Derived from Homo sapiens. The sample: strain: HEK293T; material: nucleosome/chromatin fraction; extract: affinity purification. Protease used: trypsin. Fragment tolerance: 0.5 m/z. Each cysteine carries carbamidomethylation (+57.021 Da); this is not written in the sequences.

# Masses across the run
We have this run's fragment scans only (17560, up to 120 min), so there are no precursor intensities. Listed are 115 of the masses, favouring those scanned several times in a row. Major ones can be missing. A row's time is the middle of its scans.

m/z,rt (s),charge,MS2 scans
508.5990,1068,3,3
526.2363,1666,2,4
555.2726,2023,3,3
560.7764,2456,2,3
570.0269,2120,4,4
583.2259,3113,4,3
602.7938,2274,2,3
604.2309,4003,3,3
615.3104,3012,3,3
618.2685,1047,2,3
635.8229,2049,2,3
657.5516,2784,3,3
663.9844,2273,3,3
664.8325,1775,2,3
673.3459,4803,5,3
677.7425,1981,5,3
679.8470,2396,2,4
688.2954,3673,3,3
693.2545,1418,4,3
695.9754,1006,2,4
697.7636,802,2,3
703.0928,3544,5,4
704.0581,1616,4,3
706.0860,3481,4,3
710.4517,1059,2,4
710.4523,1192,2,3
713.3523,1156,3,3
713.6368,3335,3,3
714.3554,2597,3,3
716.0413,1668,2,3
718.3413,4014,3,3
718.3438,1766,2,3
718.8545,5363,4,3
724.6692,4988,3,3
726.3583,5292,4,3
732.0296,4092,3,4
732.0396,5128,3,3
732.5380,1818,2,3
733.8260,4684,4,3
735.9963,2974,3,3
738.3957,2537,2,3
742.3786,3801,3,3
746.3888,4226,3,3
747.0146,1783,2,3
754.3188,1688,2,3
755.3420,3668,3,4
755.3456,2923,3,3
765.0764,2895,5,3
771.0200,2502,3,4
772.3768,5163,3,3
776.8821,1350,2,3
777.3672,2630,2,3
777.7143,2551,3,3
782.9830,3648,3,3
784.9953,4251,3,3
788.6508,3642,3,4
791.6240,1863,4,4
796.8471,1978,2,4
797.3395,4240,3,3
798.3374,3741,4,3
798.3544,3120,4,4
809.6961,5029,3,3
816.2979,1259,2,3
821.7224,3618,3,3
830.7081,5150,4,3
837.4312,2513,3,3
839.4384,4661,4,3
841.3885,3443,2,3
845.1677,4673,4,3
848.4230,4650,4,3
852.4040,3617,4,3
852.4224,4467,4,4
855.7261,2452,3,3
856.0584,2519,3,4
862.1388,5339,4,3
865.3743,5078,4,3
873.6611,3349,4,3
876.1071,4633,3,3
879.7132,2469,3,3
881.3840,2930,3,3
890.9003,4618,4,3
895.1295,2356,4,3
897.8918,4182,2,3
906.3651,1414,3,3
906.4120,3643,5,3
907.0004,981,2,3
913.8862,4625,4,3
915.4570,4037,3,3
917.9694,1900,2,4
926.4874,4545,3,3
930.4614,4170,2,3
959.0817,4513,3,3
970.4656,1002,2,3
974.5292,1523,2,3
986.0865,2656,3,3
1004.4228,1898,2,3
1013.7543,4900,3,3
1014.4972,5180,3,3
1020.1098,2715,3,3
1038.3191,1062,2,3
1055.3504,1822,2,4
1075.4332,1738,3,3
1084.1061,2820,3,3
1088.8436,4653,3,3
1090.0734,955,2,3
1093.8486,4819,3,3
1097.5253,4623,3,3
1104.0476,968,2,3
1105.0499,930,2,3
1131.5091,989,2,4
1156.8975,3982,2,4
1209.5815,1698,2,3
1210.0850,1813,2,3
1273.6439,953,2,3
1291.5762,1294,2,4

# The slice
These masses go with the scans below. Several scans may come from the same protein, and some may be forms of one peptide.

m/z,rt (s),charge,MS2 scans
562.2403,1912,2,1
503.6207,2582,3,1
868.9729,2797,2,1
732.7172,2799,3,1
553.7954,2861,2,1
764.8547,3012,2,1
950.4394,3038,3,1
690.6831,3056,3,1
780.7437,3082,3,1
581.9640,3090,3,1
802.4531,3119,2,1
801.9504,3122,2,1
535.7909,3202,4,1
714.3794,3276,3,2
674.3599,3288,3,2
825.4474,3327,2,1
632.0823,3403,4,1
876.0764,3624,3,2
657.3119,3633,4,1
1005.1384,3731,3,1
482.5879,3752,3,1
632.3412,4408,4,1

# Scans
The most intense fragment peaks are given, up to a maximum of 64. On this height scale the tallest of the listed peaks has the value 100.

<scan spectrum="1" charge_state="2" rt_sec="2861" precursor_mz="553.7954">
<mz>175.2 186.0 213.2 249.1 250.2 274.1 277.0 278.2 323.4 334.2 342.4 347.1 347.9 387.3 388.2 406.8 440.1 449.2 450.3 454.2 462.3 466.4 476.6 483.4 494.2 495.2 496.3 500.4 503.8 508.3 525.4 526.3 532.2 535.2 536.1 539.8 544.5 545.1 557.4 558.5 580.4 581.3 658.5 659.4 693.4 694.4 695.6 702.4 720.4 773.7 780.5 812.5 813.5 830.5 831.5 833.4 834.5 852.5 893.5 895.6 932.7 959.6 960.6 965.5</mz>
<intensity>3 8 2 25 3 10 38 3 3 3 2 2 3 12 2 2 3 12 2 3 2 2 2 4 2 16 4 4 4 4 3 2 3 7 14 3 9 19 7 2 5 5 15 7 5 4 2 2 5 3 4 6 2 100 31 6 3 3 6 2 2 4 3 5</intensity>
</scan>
Labelled peaks: 175.2 y1 +R, 274.1 y2 +V, 387.3 y3 +I, 500.4 y4 +L, 557.4 y5 +G, 658.5 y6 +T, 830.5 y8 +GD, 959.6 y9 +E, 277.0 b2 +FE, 334.2 b3 +G, 449.2 b4 +D, 720.4 b7 +TGL, 833.4 b8 +I, 483.4 y4-NH3, 812.5 y8-H2O, 532.2 b5-H2O, 702.4 b7-H2O, 249.1 a2, 545.1 parent-H2O 2+, 388.2 y3 M+1, 450.3 b4 M+1, 558.5 y5 M+1, 659.4 y6 M+1, 831.5 y8 M+1, 834.5 b8 M+1, 960.6 y9 M+1
Best match: FEGDTGLIVR (prob. 99%)

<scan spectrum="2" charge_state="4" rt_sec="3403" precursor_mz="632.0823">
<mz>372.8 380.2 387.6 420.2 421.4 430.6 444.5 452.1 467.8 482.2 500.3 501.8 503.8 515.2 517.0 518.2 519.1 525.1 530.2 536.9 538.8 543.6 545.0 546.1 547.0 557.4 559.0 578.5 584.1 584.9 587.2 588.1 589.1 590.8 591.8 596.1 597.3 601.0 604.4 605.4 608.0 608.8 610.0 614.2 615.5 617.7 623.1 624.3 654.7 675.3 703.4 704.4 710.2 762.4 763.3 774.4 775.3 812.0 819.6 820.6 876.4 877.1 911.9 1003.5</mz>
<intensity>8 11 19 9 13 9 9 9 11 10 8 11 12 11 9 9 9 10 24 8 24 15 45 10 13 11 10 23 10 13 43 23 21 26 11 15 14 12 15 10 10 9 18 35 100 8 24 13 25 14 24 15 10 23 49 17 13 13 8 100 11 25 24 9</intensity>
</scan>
Labelled peaks: 654.7 y11 2+, 762.4 y13 2+ +SE, 604.4 b5, 703.4 b6 +V, 774.4 b7 +A, 444.5 b8 2+ +L, 610.0 b11 2+ +DSE, 704.4 b6 M+1
Best match: DNRFAVALDSEQNNIHVKDIVK (prob. 90%)

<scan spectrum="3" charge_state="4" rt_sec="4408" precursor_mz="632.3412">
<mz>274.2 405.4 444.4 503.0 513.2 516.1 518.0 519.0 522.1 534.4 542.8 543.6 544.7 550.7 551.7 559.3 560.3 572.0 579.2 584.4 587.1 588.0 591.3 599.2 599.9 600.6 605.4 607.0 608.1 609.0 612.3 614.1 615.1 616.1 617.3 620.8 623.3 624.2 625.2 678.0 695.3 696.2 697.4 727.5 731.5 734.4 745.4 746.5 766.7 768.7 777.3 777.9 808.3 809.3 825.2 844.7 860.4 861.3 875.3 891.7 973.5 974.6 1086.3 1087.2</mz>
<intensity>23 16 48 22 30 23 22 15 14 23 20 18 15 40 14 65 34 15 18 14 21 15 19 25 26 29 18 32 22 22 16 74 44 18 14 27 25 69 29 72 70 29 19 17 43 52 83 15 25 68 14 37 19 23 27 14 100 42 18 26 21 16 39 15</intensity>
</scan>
Labelled peaks: 274.2 y2 +VR, 444.4 y4 +GI, 559.3 y5 +D, 745.4 y7 +GE, 860.4 y8 +D, 973.5 y9 +I, 808.3 y16 2+, 542.8 b10 2+, 620.8 b12 2+ +GV, 777.9 b15 2+ +LLS, 891.7 b17 2+ +ID, 825.2 b16-H2O 2+, 746.5 y7 M+1, 861.3 y8 M+1, 974.6 y9 M+1
Best match: VILGEDREATGVLLSIDGEDGIVR (prob. 99%)

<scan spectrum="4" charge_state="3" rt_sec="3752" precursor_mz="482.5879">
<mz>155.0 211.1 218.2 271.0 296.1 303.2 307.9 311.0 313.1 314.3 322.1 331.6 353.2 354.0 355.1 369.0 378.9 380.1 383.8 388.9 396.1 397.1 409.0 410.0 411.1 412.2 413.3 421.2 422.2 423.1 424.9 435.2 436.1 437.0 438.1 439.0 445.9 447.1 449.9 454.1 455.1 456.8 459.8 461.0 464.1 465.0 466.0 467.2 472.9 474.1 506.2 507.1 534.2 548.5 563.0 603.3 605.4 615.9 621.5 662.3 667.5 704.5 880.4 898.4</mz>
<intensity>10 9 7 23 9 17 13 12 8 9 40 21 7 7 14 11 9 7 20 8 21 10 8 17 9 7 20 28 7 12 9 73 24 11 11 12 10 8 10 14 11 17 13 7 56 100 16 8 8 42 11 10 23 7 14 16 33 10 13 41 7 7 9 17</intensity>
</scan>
Labelled peaks: 322.1 y2 +M[+15.9949]R, 548.5 y4 +LL, 605.4 y5 +G, 303.2 y5 2+, 662.3 y6 +G, 331.6 y6 2+, 413.3 y7 2+ +Y, 456.8 y8 2+ +S, 534.2 b5, 421.2 b8 2+ +SYG, 898.4 b9 +G, 449.9 b9 2+, 563.0 b11 2+ +LL, 603.3 b6-H2O, 383.8 b7-H2O 2+, 880.4 b9-H2O, 435.2 y3 or b4, 506.2 y9 2+ or b10 2+
Best match: LSAYVSYGGLLM[+15.9949]R (prob. 99%)

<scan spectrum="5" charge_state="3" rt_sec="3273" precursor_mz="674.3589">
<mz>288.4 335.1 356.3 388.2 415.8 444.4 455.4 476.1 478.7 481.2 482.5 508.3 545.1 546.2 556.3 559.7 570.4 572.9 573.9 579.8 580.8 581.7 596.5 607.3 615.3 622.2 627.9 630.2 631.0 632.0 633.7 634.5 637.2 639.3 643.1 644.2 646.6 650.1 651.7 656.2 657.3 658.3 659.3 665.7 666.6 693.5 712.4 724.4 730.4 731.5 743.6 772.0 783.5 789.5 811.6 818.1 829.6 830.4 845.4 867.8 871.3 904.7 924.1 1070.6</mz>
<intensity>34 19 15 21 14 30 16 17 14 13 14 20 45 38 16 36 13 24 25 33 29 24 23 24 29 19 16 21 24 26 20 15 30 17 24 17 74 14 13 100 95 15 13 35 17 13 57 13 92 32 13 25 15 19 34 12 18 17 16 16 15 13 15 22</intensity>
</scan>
Labelled peaks: 288.4 y2 +IR, 444.4 y4 +GV, 545.1 y5 +T, 730.4 y7 +GQ, 829.6 y8 +V, 579.8 y11 2+ +TQ[+0.9840]V, 637.2 y12 2+ +D, 646.6 b11 2+, 789.5 b14 2+ +GQT, 818.1 b15 2+ +G, 867.8 b16 2+ +V, 924.1 b17 2+ +I, 731.5 y7 M+1
Best match: VRDTYLDTQ[+0.9840]VVGQTGVIR (prob. 85%); or VRDTYLDTQVVGQ[+0.9840]TGVIR (prob. 5%)
The fragments leave the site open.

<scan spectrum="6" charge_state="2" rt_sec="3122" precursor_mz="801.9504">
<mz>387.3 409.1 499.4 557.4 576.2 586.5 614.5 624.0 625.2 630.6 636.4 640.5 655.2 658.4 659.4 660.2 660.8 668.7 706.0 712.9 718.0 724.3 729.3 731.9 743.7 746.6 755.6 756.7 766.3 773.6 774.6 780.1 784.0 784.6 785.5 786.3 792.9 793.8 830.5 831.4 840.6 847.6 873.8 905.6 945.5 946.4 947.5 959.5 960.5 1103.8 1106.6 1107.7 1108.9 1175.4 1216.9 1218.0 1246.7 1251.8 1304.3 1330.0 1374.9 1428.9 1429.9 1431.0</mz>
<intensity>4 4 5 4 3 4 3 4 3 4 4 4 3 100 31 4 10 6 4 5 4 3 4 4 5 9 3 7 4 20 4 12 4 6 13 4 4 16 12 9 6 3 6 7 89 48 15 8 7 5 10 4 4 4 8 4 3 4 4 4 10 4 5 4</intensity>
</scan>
Relative to scan 1, this peptide measures about 496.31 Da heavier. Recurring here: that scan's y3, y5, y6 and y9. Shifted by that mass: scan 1's b4 to 945.5 (b9 here).
Labelled peaks: 387.3 y3 +IVR, 557.4 y5 +GL, 658.4 y6 +T, 773.6 y7 +D, 959.5 y9 +EG, 1106.6 y10 +F, 660.8 y12 2+ +GR, 945.5 b9, 1428.9 b14, 640.5 y6-H2O, 830.5 y8 or b8, 792.9 parent-H2O 2+, 793.8 parent-NH3 2+, 659.4 y6 M+1, 774.6 y7 M+1, 946.4 b9 M+1, 1107.7 y10 M+1
Best match: VIAGRFEGDTGLIVR (prob. 99%)

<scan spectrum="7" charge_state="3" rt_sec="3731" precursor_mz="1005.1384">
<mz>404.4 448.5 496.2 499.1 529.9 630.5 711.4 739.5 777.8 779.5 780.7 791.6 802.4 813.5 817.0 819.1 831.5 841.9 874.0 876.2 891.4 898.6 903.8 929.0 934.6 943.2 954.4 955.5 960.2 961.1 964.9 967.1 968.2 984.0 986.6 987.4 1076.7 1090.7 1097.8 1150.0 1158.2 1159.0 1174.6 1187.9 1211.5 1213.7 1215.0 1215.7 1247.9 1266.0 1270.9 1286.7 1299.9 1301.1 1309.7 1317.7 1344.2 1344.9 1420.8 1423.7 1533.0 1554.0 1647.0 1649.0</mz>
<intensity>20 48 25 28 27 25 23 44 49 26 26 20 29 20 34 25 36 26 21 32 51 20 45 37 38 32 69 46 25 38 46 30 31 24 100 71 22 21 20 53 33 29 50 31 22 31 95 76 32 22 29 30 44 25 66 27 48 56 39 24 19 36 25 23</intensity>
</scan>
Labelled peaks: 630.5 y5, 943.2 y8 +PTD, 529.9 y9 2+ +N[+0.9840], 819.1 y14 2+, 876.2 y15 2+ +L, 1158.2 y20 2+, 1215.0 y21 2+ +L, 1266.0 y22 2+ +T, 1344.9 y24 2+ +AS, 934.6 y25 3+ +I
Best match: LVIASTLYEDGTLDDGEYN[+0.9840]PTDDRPSR (prob. 60%); or LVIASTLYEDGTLDDGEYNPTDDRPSR with an M+1 precursor (prob. 10%)
A deamidated peptide is hard to tell from a heavier isotope of the unmodified one.

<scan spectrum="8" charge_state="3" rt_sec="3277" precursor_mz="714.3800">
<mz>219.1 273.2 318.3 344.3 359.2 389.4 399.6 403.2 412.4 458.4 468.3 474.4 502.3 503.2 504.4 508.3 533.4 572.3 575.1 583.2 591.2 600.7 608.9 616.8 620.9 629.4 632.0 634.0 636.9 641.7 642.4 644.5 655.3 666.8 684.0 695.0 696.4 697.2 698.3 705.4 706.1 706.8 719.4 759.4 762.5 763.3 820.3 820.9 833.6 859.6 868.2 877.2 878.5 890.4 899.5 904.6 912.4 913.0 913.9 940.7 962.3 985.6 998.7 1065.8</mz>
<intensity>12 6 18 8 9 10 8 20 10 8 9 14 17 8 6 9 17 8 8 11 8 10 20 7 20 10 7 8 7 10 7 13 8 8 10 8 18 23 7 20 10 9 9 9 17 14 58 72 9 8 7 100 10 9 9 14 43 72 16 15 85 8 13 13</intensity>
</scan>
Labelled peaks: 359.2 y3 +IVK, 474.4 y4 +D, 1065.8 y9, 533.4 y9 2+, 591.2 y10 2+ +N[+0.9840], 655.3 y11 2+ +Q, 719.4 y12 2+ +E, 820.3 y14 2+ +DS, 877.2 y15 2+ +L, 912.4 y16 2+ +A, 608.9 y16 3+, 962.3 y17 2+ +V, 219.1 b2 +FA, 318.3 b3 +V, 389.4 b4 +A, 502.3 b5 +L, 833.6 b8 +DSE, 868.2 y15-H2O 2+, 503.2 b5 M+1
Best match: FAVALDSEQN[+0.9840]NIHVKDIVK (prob. 90%); or FAVALDSEQNN[+0.9840]IHVKDIVK (prob. 5%)
The fragments leave the site open.

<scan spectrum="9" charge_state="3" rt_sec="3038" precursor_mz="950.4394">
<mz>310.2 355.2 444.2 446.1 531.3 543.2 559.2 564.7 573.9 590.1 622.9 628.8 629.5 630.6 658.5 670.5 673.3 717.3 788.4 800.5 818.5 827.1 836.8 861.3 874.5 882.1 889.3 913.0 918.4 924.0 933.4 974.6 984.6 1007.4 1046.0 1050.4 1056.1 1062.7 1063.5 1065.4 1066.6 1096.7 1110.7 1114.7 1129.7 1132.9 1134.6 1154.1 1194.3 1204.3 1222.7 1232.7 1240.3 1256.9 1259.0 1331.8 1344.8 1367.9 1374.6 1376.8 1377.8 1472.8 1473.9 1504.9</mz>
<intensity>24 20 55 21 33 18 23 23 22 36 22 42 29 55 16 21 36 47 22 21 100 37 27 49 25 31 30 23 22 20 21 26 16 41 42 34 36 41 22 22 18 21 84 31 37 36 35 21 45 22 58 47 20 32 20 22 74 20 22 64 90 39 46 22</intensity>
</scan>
Labelled peaks: 543.2 y5, 630.6 y6 +S, 717.3 y7 +S, 818.5 y8 +T, 933.4 y9 +D, 1062.7 y10 +Q[+0.9840], 1377.8 y13 +PFA, 874.5 y16 2+ +LEQ, 670.5 b6, 1344.8 b12, 673.3 b12 2+, 1472.8 b13 +Q, 1110.7 b20 2+, 1154.1 b21 2+ +S, 800.5 y8-H2O, 444.2 y4 or b8 2+, 1063.5 y10 M+1
Best match: SEPVKEESSELEQPFAQ[+0.9840]DTSSVGPDR (prob. 40%); or SEPVKEESSELEQPFAQDTSSVGPDR with an M+1 precursor (prob. 35%); or SEPVKEESSELEQ[+0.9840]PFAQDTSSVGPDR (prob. 10%)

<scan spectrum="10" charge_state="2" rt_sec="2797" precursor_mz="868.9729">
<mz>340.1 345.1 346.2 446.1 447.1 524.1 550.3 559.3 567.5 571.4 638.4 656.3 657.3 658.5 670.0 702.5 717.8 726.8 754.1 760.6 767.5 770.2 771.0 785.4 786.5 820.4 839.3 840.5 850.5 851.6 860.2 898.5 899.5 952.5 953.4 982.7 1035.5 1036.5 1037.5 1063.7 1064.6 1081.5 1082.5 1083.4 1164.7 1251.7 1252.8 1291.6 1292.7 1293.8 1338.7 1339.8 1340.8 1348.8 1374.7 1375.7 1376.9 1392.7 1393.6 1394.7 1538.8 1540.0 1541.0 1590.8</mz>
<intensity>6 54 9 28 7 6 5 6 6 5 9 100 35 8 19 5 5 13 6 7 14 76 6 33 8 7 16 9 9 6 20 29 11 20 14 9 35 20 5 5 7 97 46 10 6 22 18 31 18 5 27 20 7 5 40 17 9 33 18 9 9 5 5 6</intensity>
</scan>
Labelled peaks: 345.1 y3 +PTK, 446.1 y4 +T, 559.3 y5 +I, 656.3 y6 +P, 785.4 y7 +E, 898.5 y8 +L, 1035.5 y9 +H, 1164.7 y10 +E, 1251.7 y11 +S, 1338.7 y12 +S, 670.0 y12 2+, 1538.8 y14 +SI, 770.2 y14 2+, 702.5 b7, 839.3 b8 +H, 952.5 b9 +L, 1081.5 b10 +E, 1291.6 b12 +PI, 1392.7 b13 +T, 1590.8 b15 +PT, 767.5 y7-H2O, 1374.7 b13-H2O, 860.2 parent-H2O 2+, 447.1 y4 M+1, 657.3 y6 M+1, 786.5 y7 M+1, 899.5 y8 M+1, 953.4 b9 M+1, 1036.5 y9 M+1, 1082.5 b10 M+1, 1252.8 y11 M+1, 1292.7 b12 M+1, 1339.8 y12 M+1, 1375.7 b13-H2O M+1, 1393.6 b13 M+1, 1540.0 y14 M+1
Best match: VVSISSEHLEPITPTK (prob. 99%)

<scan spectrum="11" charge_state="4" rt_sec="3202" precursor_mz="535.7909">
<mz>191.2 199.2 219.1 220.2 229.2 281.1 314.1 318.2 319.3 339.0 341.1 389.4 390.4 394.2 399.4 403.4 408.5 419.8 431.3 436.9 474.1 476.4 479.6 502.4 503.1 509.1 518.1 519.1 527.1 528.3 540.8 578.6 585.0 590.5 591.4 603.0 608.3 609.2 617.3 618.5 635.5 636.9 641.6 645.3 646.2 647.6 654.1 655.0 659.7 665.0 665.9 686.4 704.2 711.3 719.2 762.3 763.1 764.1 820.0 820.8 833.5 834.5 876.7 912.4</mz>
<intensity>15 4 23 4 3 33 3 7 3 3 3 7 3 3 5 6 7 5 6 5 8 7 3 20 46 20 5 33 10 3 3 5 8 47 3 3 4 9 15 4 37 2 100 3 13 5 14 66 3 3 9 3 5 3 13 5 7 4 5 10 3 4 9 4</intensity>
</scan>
Compared with scan 8, this peptide measures about 0.98 Da lighter. Shared peaks include that scan's b2, b3, b5, b8, y12 2+ and y14 2+.
Labelled peaks: 590.5 y10 2+, 719.2 y12 2+ +EQ, 820.0 y14 2+ +DS, 876.7 y15 2+ +L, 585.0 y15 3+, 641.6 y17 3+ +VA, 219.1 b2 +FA, 318.2 b3 +V, 502.4 b5 +AL, 617.3 b6 +D, 833.5 b8 +SE, 618.5 b6 M+1
Best match: FAVALDSEQNNIHVKDIVK (prob. 99%)

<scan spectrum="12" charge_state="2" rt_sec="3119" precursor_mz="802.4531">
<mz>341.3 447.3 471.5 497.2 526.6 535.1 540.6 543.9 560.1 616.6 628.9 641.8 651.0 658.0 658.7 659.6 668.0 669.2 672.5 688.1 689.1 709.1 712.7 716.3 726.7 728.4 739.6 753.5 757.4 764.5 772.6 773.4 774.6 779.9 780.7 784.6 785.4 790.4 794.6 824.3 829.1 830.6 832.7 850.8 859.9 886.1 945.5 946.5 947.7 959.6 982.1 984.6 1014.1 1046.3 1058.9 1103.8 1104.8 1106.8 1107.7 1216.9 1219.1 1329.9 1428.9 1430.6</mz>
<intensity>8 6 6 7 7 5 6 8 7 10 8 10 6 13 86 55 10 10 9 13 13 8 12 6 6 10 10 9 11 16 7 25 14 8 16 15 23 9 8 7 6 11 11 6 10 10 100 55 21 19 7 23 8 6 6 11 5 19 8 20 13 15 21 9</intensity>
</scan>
Labelled peaks: 658.7 y6, 959.6 y9 +EGD, 1106.8 y10 +F, 341.3 b4, 945.5 b9, 1103.8 b11 +TG, 1216.9 b12 +L, 1329.9 b13 +I, 1428.9 b14 +V, 540.6 y5-NH3, 471.5 y9-H2O 2+, 616.6 a6, 773.4 y7 or b7, 830.6 y8 or b8, 946.5 b9 M+1, 1104.8 b11 M+1, 1107.7 y10 M+1
Best match: VIAGRFEGDTGLIVR with an M+1 precursor (prob. 99%)

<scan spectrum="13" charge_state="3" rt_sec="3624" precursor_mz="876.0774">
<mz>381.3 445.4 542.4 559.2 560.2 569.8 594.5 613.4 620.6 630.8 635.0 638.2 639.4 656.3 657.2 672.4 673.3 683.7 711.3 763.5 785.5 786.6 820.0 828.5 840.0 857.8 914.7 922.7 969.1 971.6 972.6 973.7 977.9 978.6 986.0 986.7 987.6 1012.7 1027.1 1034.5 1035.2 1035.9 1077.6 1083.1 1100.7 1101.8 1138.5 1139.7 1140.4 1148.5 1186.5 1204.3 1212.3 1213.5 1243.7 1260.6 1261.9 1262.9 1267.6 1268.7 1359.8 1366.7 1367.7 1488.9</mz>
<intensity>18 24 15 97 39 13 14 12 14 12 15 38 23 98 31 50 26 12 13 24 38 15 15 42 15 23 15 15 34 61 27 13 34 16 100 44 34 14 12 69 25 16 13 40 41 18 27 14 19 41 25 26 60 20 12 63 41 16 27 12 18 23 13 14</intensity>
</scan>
Labelled peaks: 445.4 y4, 559.2 y5 +N, 672.4 y6 +I, 785.5 y7 +L, 914.7 y8 +E, 971.6 y9 +G, 1100.7 y10 +E, 1260.6 y11 +C, 630.8 y11 2+, 1359.8 y12 +V, 1488.9 y13 +E, 986.0 y18 2+, 381.3 b3 +EHN, 656.3 b5 +FQ, 1138.5 b10, 569.8 b10 2+, 1267.6 b11 +E, 1366.7 b12 +V, 683.7 b12 2+, 828.5 b14 2+ +CE, 977.9 b17 2+ +GEL, 1034.5 b18 2+ +I, 1148.5 b20 2+ +NL, 1212.3 b21 2+ +Q, 969.1 b17-H2O 2+, 560.2 y5 M+1, 657.2 b5 M+1, 673.3 y6 M+1, 786.6 y7 M+1, 972.6 y9 M+1, 1101.8 y10 M+1, 1268.7 b11 M+1, 1367.7 b12 M+1
Best match: EHNFQPGDNVEVCEGELINLQGK (prob. 99%)

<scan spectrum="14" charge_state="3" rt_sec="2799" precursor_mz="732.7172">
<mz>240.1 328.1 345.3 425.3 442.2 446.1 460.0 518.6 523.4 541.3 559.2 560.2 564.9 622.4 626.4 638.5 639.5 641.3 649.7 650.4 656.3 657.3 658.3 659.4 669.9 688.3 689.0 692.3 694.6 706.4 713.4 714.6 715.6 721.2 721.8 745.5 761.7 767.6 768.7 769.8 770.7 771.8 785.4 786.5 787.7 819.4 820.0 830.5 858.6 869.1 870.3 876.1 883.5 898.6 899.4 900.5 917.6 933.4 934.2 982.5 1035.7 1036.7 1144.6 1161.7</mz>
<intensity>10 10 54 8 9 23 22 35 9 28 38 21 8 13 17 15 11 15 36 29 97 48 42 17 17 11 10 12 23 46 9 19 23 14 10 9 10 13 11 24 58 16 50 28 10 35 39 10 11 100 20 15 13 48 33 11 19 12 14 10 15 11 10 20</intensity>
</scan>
Against scan 10, this peptide measures about 459.20 Da heavier. Recurring here: scan 10's y3, y4, y6, y7, y8, y9, y12 2+ and y14 2+. Shifted by that mass: that scan's b7 to 1161.7 (b11 here).
Labelled peaks: 345.3 y3 +PTK, 446.1 y4 +T, 656.3 y6 +PI, 785.4 y7 +E, 898.6 y8 +L, 1035.7 y9 +H, 626.4 y11 2+ +SE, 669.9 y12 2+ +S, 769.8 y14 2+ +SI, 869.1 y16 2+ +VV, 933.4 y17 2+ +K, 694.6 y19 3+ +SE, 460.0 b4, 745.5 b7 +VVS, 858.6 b8 +I, 1161.7 b11 +SSE, 649.7 b12 2+ +H, 706.4 b13 2+ +L, 770.7 b14 2+ +E, 876.1 b16 2+ +PI, 328.1 y3-NH3, 442.2 b4-H2O, 559.2 y5 or b5, 819.4 y15 2+ or b15 2+, 657.3 y6 M+1, 786.5 y7 M+1, 1036.7 y9 M+1
Best match: DSEKVVSISSEHLEPITPTK (prob. 99%)

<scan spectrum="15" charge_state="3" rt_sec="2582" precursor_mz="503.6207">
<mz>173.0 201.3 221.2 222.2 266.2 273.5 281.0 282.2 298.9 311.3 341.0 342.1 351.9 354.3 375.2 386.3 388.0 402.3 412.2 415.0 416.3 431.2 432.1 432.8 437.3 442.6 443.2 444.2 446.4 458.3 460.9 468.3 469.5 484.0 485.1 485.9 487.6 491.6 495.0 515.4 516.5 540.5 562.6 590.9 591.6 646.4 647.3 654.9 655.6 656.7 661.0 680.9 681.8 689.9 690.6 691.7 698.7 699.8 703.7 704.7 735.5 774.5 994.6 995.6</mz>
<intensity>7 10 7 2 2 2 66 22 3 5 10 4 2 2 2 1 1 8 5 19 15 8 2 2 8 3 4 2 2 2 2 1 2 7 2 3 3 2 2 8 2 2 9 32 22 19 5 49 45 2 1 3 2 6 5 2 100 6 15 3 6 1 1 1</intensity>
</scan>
Labelled peaks: 402.3 y4, 515.4 y5 +I, 735.5 y7 +GY, 562.6 y10 2+ +PYK, 590.9 y11 2+ +G, 654.9 y12 2+ +Q, 437.3 y12 3+, 698.7 y13 2+ +S, 201.3 b2 +IS, 646.4 b6, 516.5 y5 M+1, 647.3 b6 M+1
Best match: ISQGPYKGYIGVVK (prob. 99%)

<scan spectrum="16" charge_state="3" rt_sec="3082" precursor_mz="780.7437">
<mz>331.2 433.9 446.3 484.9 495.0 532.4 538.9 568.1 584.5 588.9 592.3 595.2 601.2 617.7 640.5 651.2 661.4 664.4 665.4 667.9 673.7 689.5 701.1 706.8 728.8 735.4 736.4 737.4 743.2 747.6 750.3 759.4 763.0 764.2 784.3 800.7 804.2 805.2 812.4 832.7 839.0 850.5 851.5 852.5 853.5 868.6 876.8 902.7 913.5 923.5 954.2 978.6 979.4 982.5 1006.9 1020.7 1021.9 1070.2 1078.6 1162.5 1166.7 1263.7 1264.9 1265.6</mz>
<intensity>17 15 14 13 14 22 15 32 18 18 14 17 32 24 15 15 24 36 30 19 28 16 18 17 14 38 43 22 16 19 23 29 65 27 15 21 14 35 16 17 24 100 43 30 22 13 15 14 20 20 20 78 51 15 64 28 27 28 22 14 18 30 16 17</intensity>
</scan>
Labelled peaks: 664.4 y6, 735.4 y7 +A, 850.5 y8 +D, 588.9 y11 2+ +VVK, 617.7 y12 2+ +G, 784.3 y15 2+ +GYI, 1006.9 y19 2+, 1263.7 b12, 954.2 b18 2+, 839.0 b16 2+ or y16-H2O 2+, 851.5 y8 M+1
Best match: ISQGPYKGYIGVVKDATESTAR (prob. 99%)

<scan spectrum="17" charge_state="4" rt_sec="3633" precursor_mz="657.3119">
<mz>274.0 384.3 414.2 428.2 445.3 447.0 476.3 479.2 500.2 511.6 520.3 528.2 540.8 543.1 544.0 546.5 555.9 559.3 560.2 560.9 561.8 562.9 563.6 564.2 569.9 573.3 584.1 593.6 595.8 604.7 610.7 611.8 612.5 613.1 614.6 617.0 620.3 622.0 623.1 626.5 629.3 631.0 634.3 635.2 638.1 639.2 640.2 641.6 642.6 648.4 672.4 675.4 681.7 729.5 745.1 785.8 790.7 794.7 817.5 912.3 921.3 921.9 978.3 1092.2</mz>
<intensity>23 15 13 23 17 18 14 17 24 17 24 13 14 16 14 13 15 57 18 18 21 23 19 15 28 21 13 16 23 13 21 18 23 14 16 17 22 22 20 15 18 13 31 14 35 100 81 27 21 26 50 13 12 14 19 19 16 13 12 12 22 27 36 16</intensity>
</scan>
Same neutral mass as scan 13, in a different charge state and at about the same time. Shared peaks include that scan's b10 2+, b17 2+, y4, y5, y6 and y11 2+.
Labelled peaks: 445.3 y4, 559.3 y5 +N, 672.4 y6 +I, 631.0 y11 2+, 745.1 y13 2+ +EV, 794.7 y14 2+ +V, 528.2 b4, 520.3 b9 2+, 569.9 b10 2+ +V, 634.3 b11 2+ +E, 921.3 b16 2+, 978.3 b17 2+ +L, 638.1 b5-H2O, 639.2 b5-NH3, 560.2 y5 M+1
Best match: EHNFQPGDNVEVCEGELINLQGK (prob. 90%)

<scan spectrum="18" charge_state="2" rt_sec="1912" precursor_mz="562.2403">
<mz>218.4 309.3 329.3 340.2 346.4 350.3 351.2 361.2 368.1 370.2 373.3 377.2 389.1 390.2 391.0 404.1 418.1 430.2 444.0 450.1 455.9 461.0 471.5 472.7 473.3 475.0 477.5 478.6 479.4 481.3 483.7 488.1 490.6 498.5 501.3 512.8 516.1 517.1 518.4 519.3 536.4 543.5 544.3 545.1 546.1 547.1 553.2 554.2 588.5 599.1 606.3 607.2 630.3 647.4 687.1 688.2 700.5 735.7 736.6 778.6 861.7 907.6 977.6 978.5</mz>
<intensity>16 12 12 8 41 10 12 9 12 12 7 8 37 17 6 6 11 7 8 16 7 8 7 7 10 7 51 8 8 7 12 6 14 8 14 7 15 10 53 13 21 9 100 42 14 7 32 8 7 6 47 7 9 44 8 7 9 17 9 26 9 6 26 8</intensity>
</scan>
Labelled peaks: 218.4 y2 +AK, 346.4 y3 +Q, 477.5 y4 +M, 606.3 y5 +E, 735.7 y6 +E, 450.1 y7 2+ +Y, 389.1 b3 +[-17.0265]-QNY, 518.4 b4 +E, 647.4 b5 +E, 778.6 b6 +M, 977.6 b8 +QA, 588.5 y5-H2O, 501.3 b4-NH3, 630.3 b5-NH3, 361.2 a3, 553.2 parent-H2O 2+, 478.6 y4 M+1, 519.3 b4 M+1, 607.2 y5 M+1, 736.6 y6 M+1, 978.5 b8 M+1
Best match: [-17.0265]-QNYEEMQAK (prob. 99%)

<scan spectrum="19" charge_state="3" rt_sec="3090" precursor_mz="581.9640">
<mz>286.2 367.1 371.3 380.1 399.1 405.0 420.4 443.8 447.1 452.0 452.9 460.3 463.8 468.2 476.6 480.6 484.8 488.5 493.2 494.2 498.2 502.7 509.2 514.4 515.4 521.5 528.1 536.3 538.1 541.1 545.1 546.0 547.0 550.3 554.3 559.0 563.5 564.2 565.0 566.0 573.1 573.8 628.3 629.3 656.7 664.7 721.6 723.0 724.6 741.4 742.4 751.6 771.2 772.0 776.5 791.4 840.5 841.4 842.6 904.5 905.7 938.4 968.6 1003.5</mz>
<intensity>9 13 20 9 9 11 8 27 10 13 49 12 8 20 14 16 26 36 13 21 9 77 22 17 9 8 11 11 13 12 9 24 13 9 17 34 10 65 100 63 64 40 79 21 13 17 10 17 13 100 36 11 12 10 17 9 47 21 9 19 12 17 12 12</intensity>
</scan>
Labelled peaks: 367.1 y3 +YGK, 514.4 y4 +M[+15.9949], 628.3 y5 +N, 741.4 y6 +L, 840.5 y7 +V, 484.8 y8 2+ +Q, 751.6 y12 2+, 399.1 b3 +LER, 776.5 b6 +ETF, 904.5 b7 +Q, 452.9 b7 2+, 1003.5 b8 +V, 502.7 b8 2+, 559.0 b9 2+ +L, 771.2 b12 2+ +NM[+15.9949]Y, 371.3 a3 or y6 2+, 742.4 y6 M+1, 841.4 y7 M+1
Best match: LERETFQVLNM[+15.9949]YGK (prob. 99%)

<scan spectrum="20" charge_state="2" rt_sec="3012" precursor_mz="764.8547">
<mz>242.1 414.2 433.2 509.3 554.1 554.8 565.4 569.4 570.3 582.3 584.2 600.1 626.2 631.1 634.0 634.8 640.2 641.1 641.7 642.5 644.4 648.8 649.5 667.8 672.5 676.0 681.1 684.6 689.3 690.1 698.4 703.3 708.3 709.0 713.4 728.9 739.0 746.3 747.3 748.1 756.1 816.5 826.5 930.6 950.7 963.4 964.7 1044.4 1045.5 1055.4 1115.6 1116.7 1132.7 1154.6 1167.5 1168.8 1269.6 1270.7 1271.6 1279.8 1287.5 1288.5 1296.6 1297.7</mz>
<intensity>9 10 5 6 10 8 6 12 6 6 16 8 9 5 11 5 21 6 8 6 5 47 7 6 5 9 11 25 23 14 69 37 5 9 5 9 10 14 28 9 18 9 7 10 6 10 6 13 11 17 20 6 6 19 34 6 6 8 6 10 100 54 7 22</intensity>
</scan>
Labelled peaks: 509.3 y4, 703.3 y6 +HG, 816.5 y7 +L, 1044.4 y9 +NN, 1115.6 y10 +A, 1287.5 y12 +GD, 644.4 y12 2+, 708.3 y13 2+ +Q, 242.1 b2 +LQ, 414.2 b4 +GD, 713.4 b7 +ANN, 826.5 b8 +L, 963.4 b9 +H, 1167.5 b11 +GF, 584.2 b11 2+, 1296.6 b12 +E, 648.8 b12 2+, 698.4 b13 2+ +V, 1269.6 y12-H2O, 582.3 b6-NH3, 756.1 parent-H2O 2+, 1116.7 y10 M+1, 1288.5 y12 M+1
Best match: LQGDANNLHGFEVD (prob. 99%)

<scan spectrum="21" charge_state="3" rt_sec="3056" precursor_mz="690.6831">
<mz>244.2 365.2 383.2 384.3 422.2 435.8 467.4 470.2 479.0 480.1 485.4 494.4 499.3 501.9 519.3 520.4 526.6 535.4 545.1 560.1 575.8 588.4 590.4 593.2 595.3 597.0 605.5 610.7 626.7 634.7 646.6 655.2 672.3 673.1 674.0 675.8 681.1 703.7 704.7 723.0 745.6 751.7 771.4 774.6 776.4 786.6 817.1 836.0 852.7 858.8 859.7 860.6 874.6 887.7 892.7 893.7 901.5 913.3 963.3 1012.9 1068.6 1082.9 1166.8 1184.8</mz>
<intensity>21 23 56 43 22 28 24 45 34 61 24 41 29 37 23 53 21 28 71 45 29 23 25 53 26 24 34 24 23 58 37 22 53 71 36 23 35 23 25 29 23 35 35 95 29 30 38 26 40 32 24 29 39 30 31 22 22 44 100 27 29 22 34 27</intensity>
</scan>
Labelled peaks: 383.2 y3 +HVK, 610.7 y5 +NI, 852.7 y7 +QN, 1068.6 y9 +SE, 703.7 b6, 774.6 b7 +A, 887.7 b8 +L, 501.9 b9 2+ +D, 913.3 b16 2+
Best match: DNRFAVALDSEQNNIHVK (prob. 99%)

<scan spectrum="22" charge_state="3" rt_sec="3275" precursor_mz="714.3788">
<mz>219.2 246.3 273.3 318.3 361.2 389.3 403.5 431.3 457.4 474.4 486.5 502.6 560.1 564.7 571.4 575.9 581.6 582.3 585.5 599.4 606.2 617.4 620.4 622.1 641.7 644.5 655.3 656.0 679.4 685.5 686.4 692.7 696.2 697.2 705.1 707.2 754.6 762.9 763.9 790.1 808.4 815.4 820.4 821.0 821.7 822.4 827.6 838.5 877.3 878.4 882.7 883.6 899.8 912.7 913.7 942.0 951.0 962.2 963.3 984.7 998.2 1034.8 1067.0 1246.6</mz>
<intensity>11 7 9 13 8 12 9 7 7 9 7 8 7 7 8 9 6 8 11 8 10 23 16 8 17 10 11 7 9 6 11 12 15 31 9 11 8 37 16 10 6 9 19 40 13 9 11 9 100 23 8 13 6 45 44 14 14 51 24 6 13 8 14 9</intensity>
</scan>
The same precursor as scan 8 and at about the same time. A modification may sit on another residue here, which would move the fragments between the two sites. The peaks in common include scan 8's b3, b4, y4, y11 2+, y14 2+, y15 2+, y16 2+ and y17 2+.
Labelled peaks: 246.3 y2 +VK, 474.4 y4 +DI, 838.5 y7 +HVK, 655.3 y11 2+, 762.9 y13 2+ +SE, 820.4 y14 2+ +D, 877.3 y15 2+ +L, 912.7 y16 2+ +A, 962.2 y17 2+ +V, 219.2 b2 +FA, 318.3 b3 +V, 389.3 b4 +A, 617.4 b6 +LD, 457.4 y4-NH3, 599.4 b6-H2O, 686.4 b7-H2O, 815.4 b8-H2O, 361.2 a4
Best match: FAVALDSEQNN[+0.9840]IHVKDIVK (prob. 65%); or FAVALDSEQN[+0.9840]NIHVKDIVK (prob. 30%)
The fragments leave the site open.

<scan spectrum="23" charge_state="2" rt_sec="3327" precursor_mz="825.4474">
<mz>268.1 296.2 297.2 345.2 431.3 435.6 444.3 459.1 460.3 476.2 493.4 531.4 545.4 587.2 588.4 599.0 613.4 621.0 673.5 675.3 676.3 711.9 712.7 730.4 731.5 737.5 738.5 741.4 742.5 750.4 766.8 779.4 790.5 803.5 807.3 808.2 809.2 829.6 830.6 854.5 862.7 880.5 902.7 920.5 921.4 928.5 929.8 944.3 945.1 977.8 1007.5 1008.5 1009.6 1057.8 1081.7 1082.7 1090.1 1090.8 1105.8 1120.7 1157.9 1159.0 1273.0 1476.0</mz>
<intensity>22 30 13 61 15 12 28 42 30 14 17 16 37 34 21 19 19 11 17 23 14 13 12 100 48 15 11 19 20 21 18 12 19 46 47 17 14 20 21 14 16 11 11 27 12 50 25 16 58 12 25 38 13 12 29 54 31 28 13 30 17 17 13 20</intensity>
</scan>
Compared with scan 5, the neutral mass is about 371.17 Da lighter. Recurring here: scan 5's y4, y5, y7 and y8.
Labelled peaks: 444.3 y4, 545.4 y5 +T, 673.5 y6 +Q, 730.4 y7 +G, 829.6 y8 +V, 928.5 y9 +V, 920.5 b8, 803.5 b7-H2O, 731.5 y7 M+1, 921.4 b8 M+1
Best match: TYLDTQVVGQTGVIR (prob. 99%)

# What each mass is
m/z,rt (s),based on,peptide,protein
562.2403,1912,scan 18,[-17.0265]-QNYEEMQAK,POLR2M
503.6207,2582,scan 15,ISQGPYKGYIGVVK,SUPT5H
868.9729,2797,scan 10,VVSISSEHLEPITPTK,SUPT5H
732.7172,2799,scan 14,DSEKVVSISSEHLEPITPTK,SUPT5H
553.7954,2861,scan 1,FEGDTGLIVR,SUPT5H
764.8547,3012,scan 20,LQGDANNLHGFEVD,POLR2H
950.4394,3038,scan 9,SEPVKEESSELEQPFAQ[+0.9840]DTSSVGPDR (modification uncertain),SAFB (or a close relative)
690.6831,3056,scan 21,DNRFAVALDSEQNNIHVK,SUPT5H
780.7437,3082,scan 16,ISQGPYKGYIGVVKDATESTAR,SUPT5H
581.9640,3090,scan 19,LERETFQVLNM[+15.9949]YGK,SUPT5H
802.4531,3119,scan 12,VIAGRFEGDTGLIVR with an M+1 precursor,SUPT5H
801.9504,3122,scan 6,VIAGRFEGDTGLIVR,SUPT5H
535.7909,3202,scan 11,FAVALDSEQNNIHVKDIVK,SUPT5H
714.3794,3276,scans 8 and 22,FAVALDSEQN[+0.9840]NIHVKDIVK (site uncertain),SUPT5H
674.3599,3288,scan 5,VRDTYLDTQ[+0.9840]VVGQTGVIR (site uncertain),SUPT5H
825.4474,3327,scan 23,TYLDTQVVGQTGVIR,SUPT5H
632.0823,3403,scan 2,DNRFAVALDSEQNNIHVKDIVK,SUPT5H
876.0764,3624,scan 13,EHNFQPGDNVEVCEGELINLQGK,SUPT5H
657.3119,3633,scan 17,EHNFQPGDNVEVCEGELINLQGK,SUPT5H
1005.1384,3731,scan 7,LVIASTLYEDGTLDDGEYN[+0.9840]PTDDRPSR (uncertain),"POLR2H, if the peptide is right"
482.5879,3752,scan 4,LSAYVSYGGLLM[+15.9949]R,POLR2H
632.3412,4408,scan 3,VILGEDREATGVLLSIDGEDGIVR,SUPT5H

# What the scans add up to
- Scans 1, 2, 3, 5, 6, 8, 10, 11, 12, 13, 14, 15, 16, 17, 19, 21, 22 and 23: 14 peptides of Transcription elongation factor SPT5 (SUPT5H, O00267). These scans cover residues 417-439, 480-494, 553-566, 580-601, 712-733, 988-1005, 1018-1037 and 1043-1066 of its 1087 residues.
- Scans 4 and 20: 2 peptides of DNA-directed RNA polymerases I, II, and III subunit RPABC3 (POLR2H, P52434). These scans cover residues 112-138 of its 150 residues. Scan 7 may belong here too.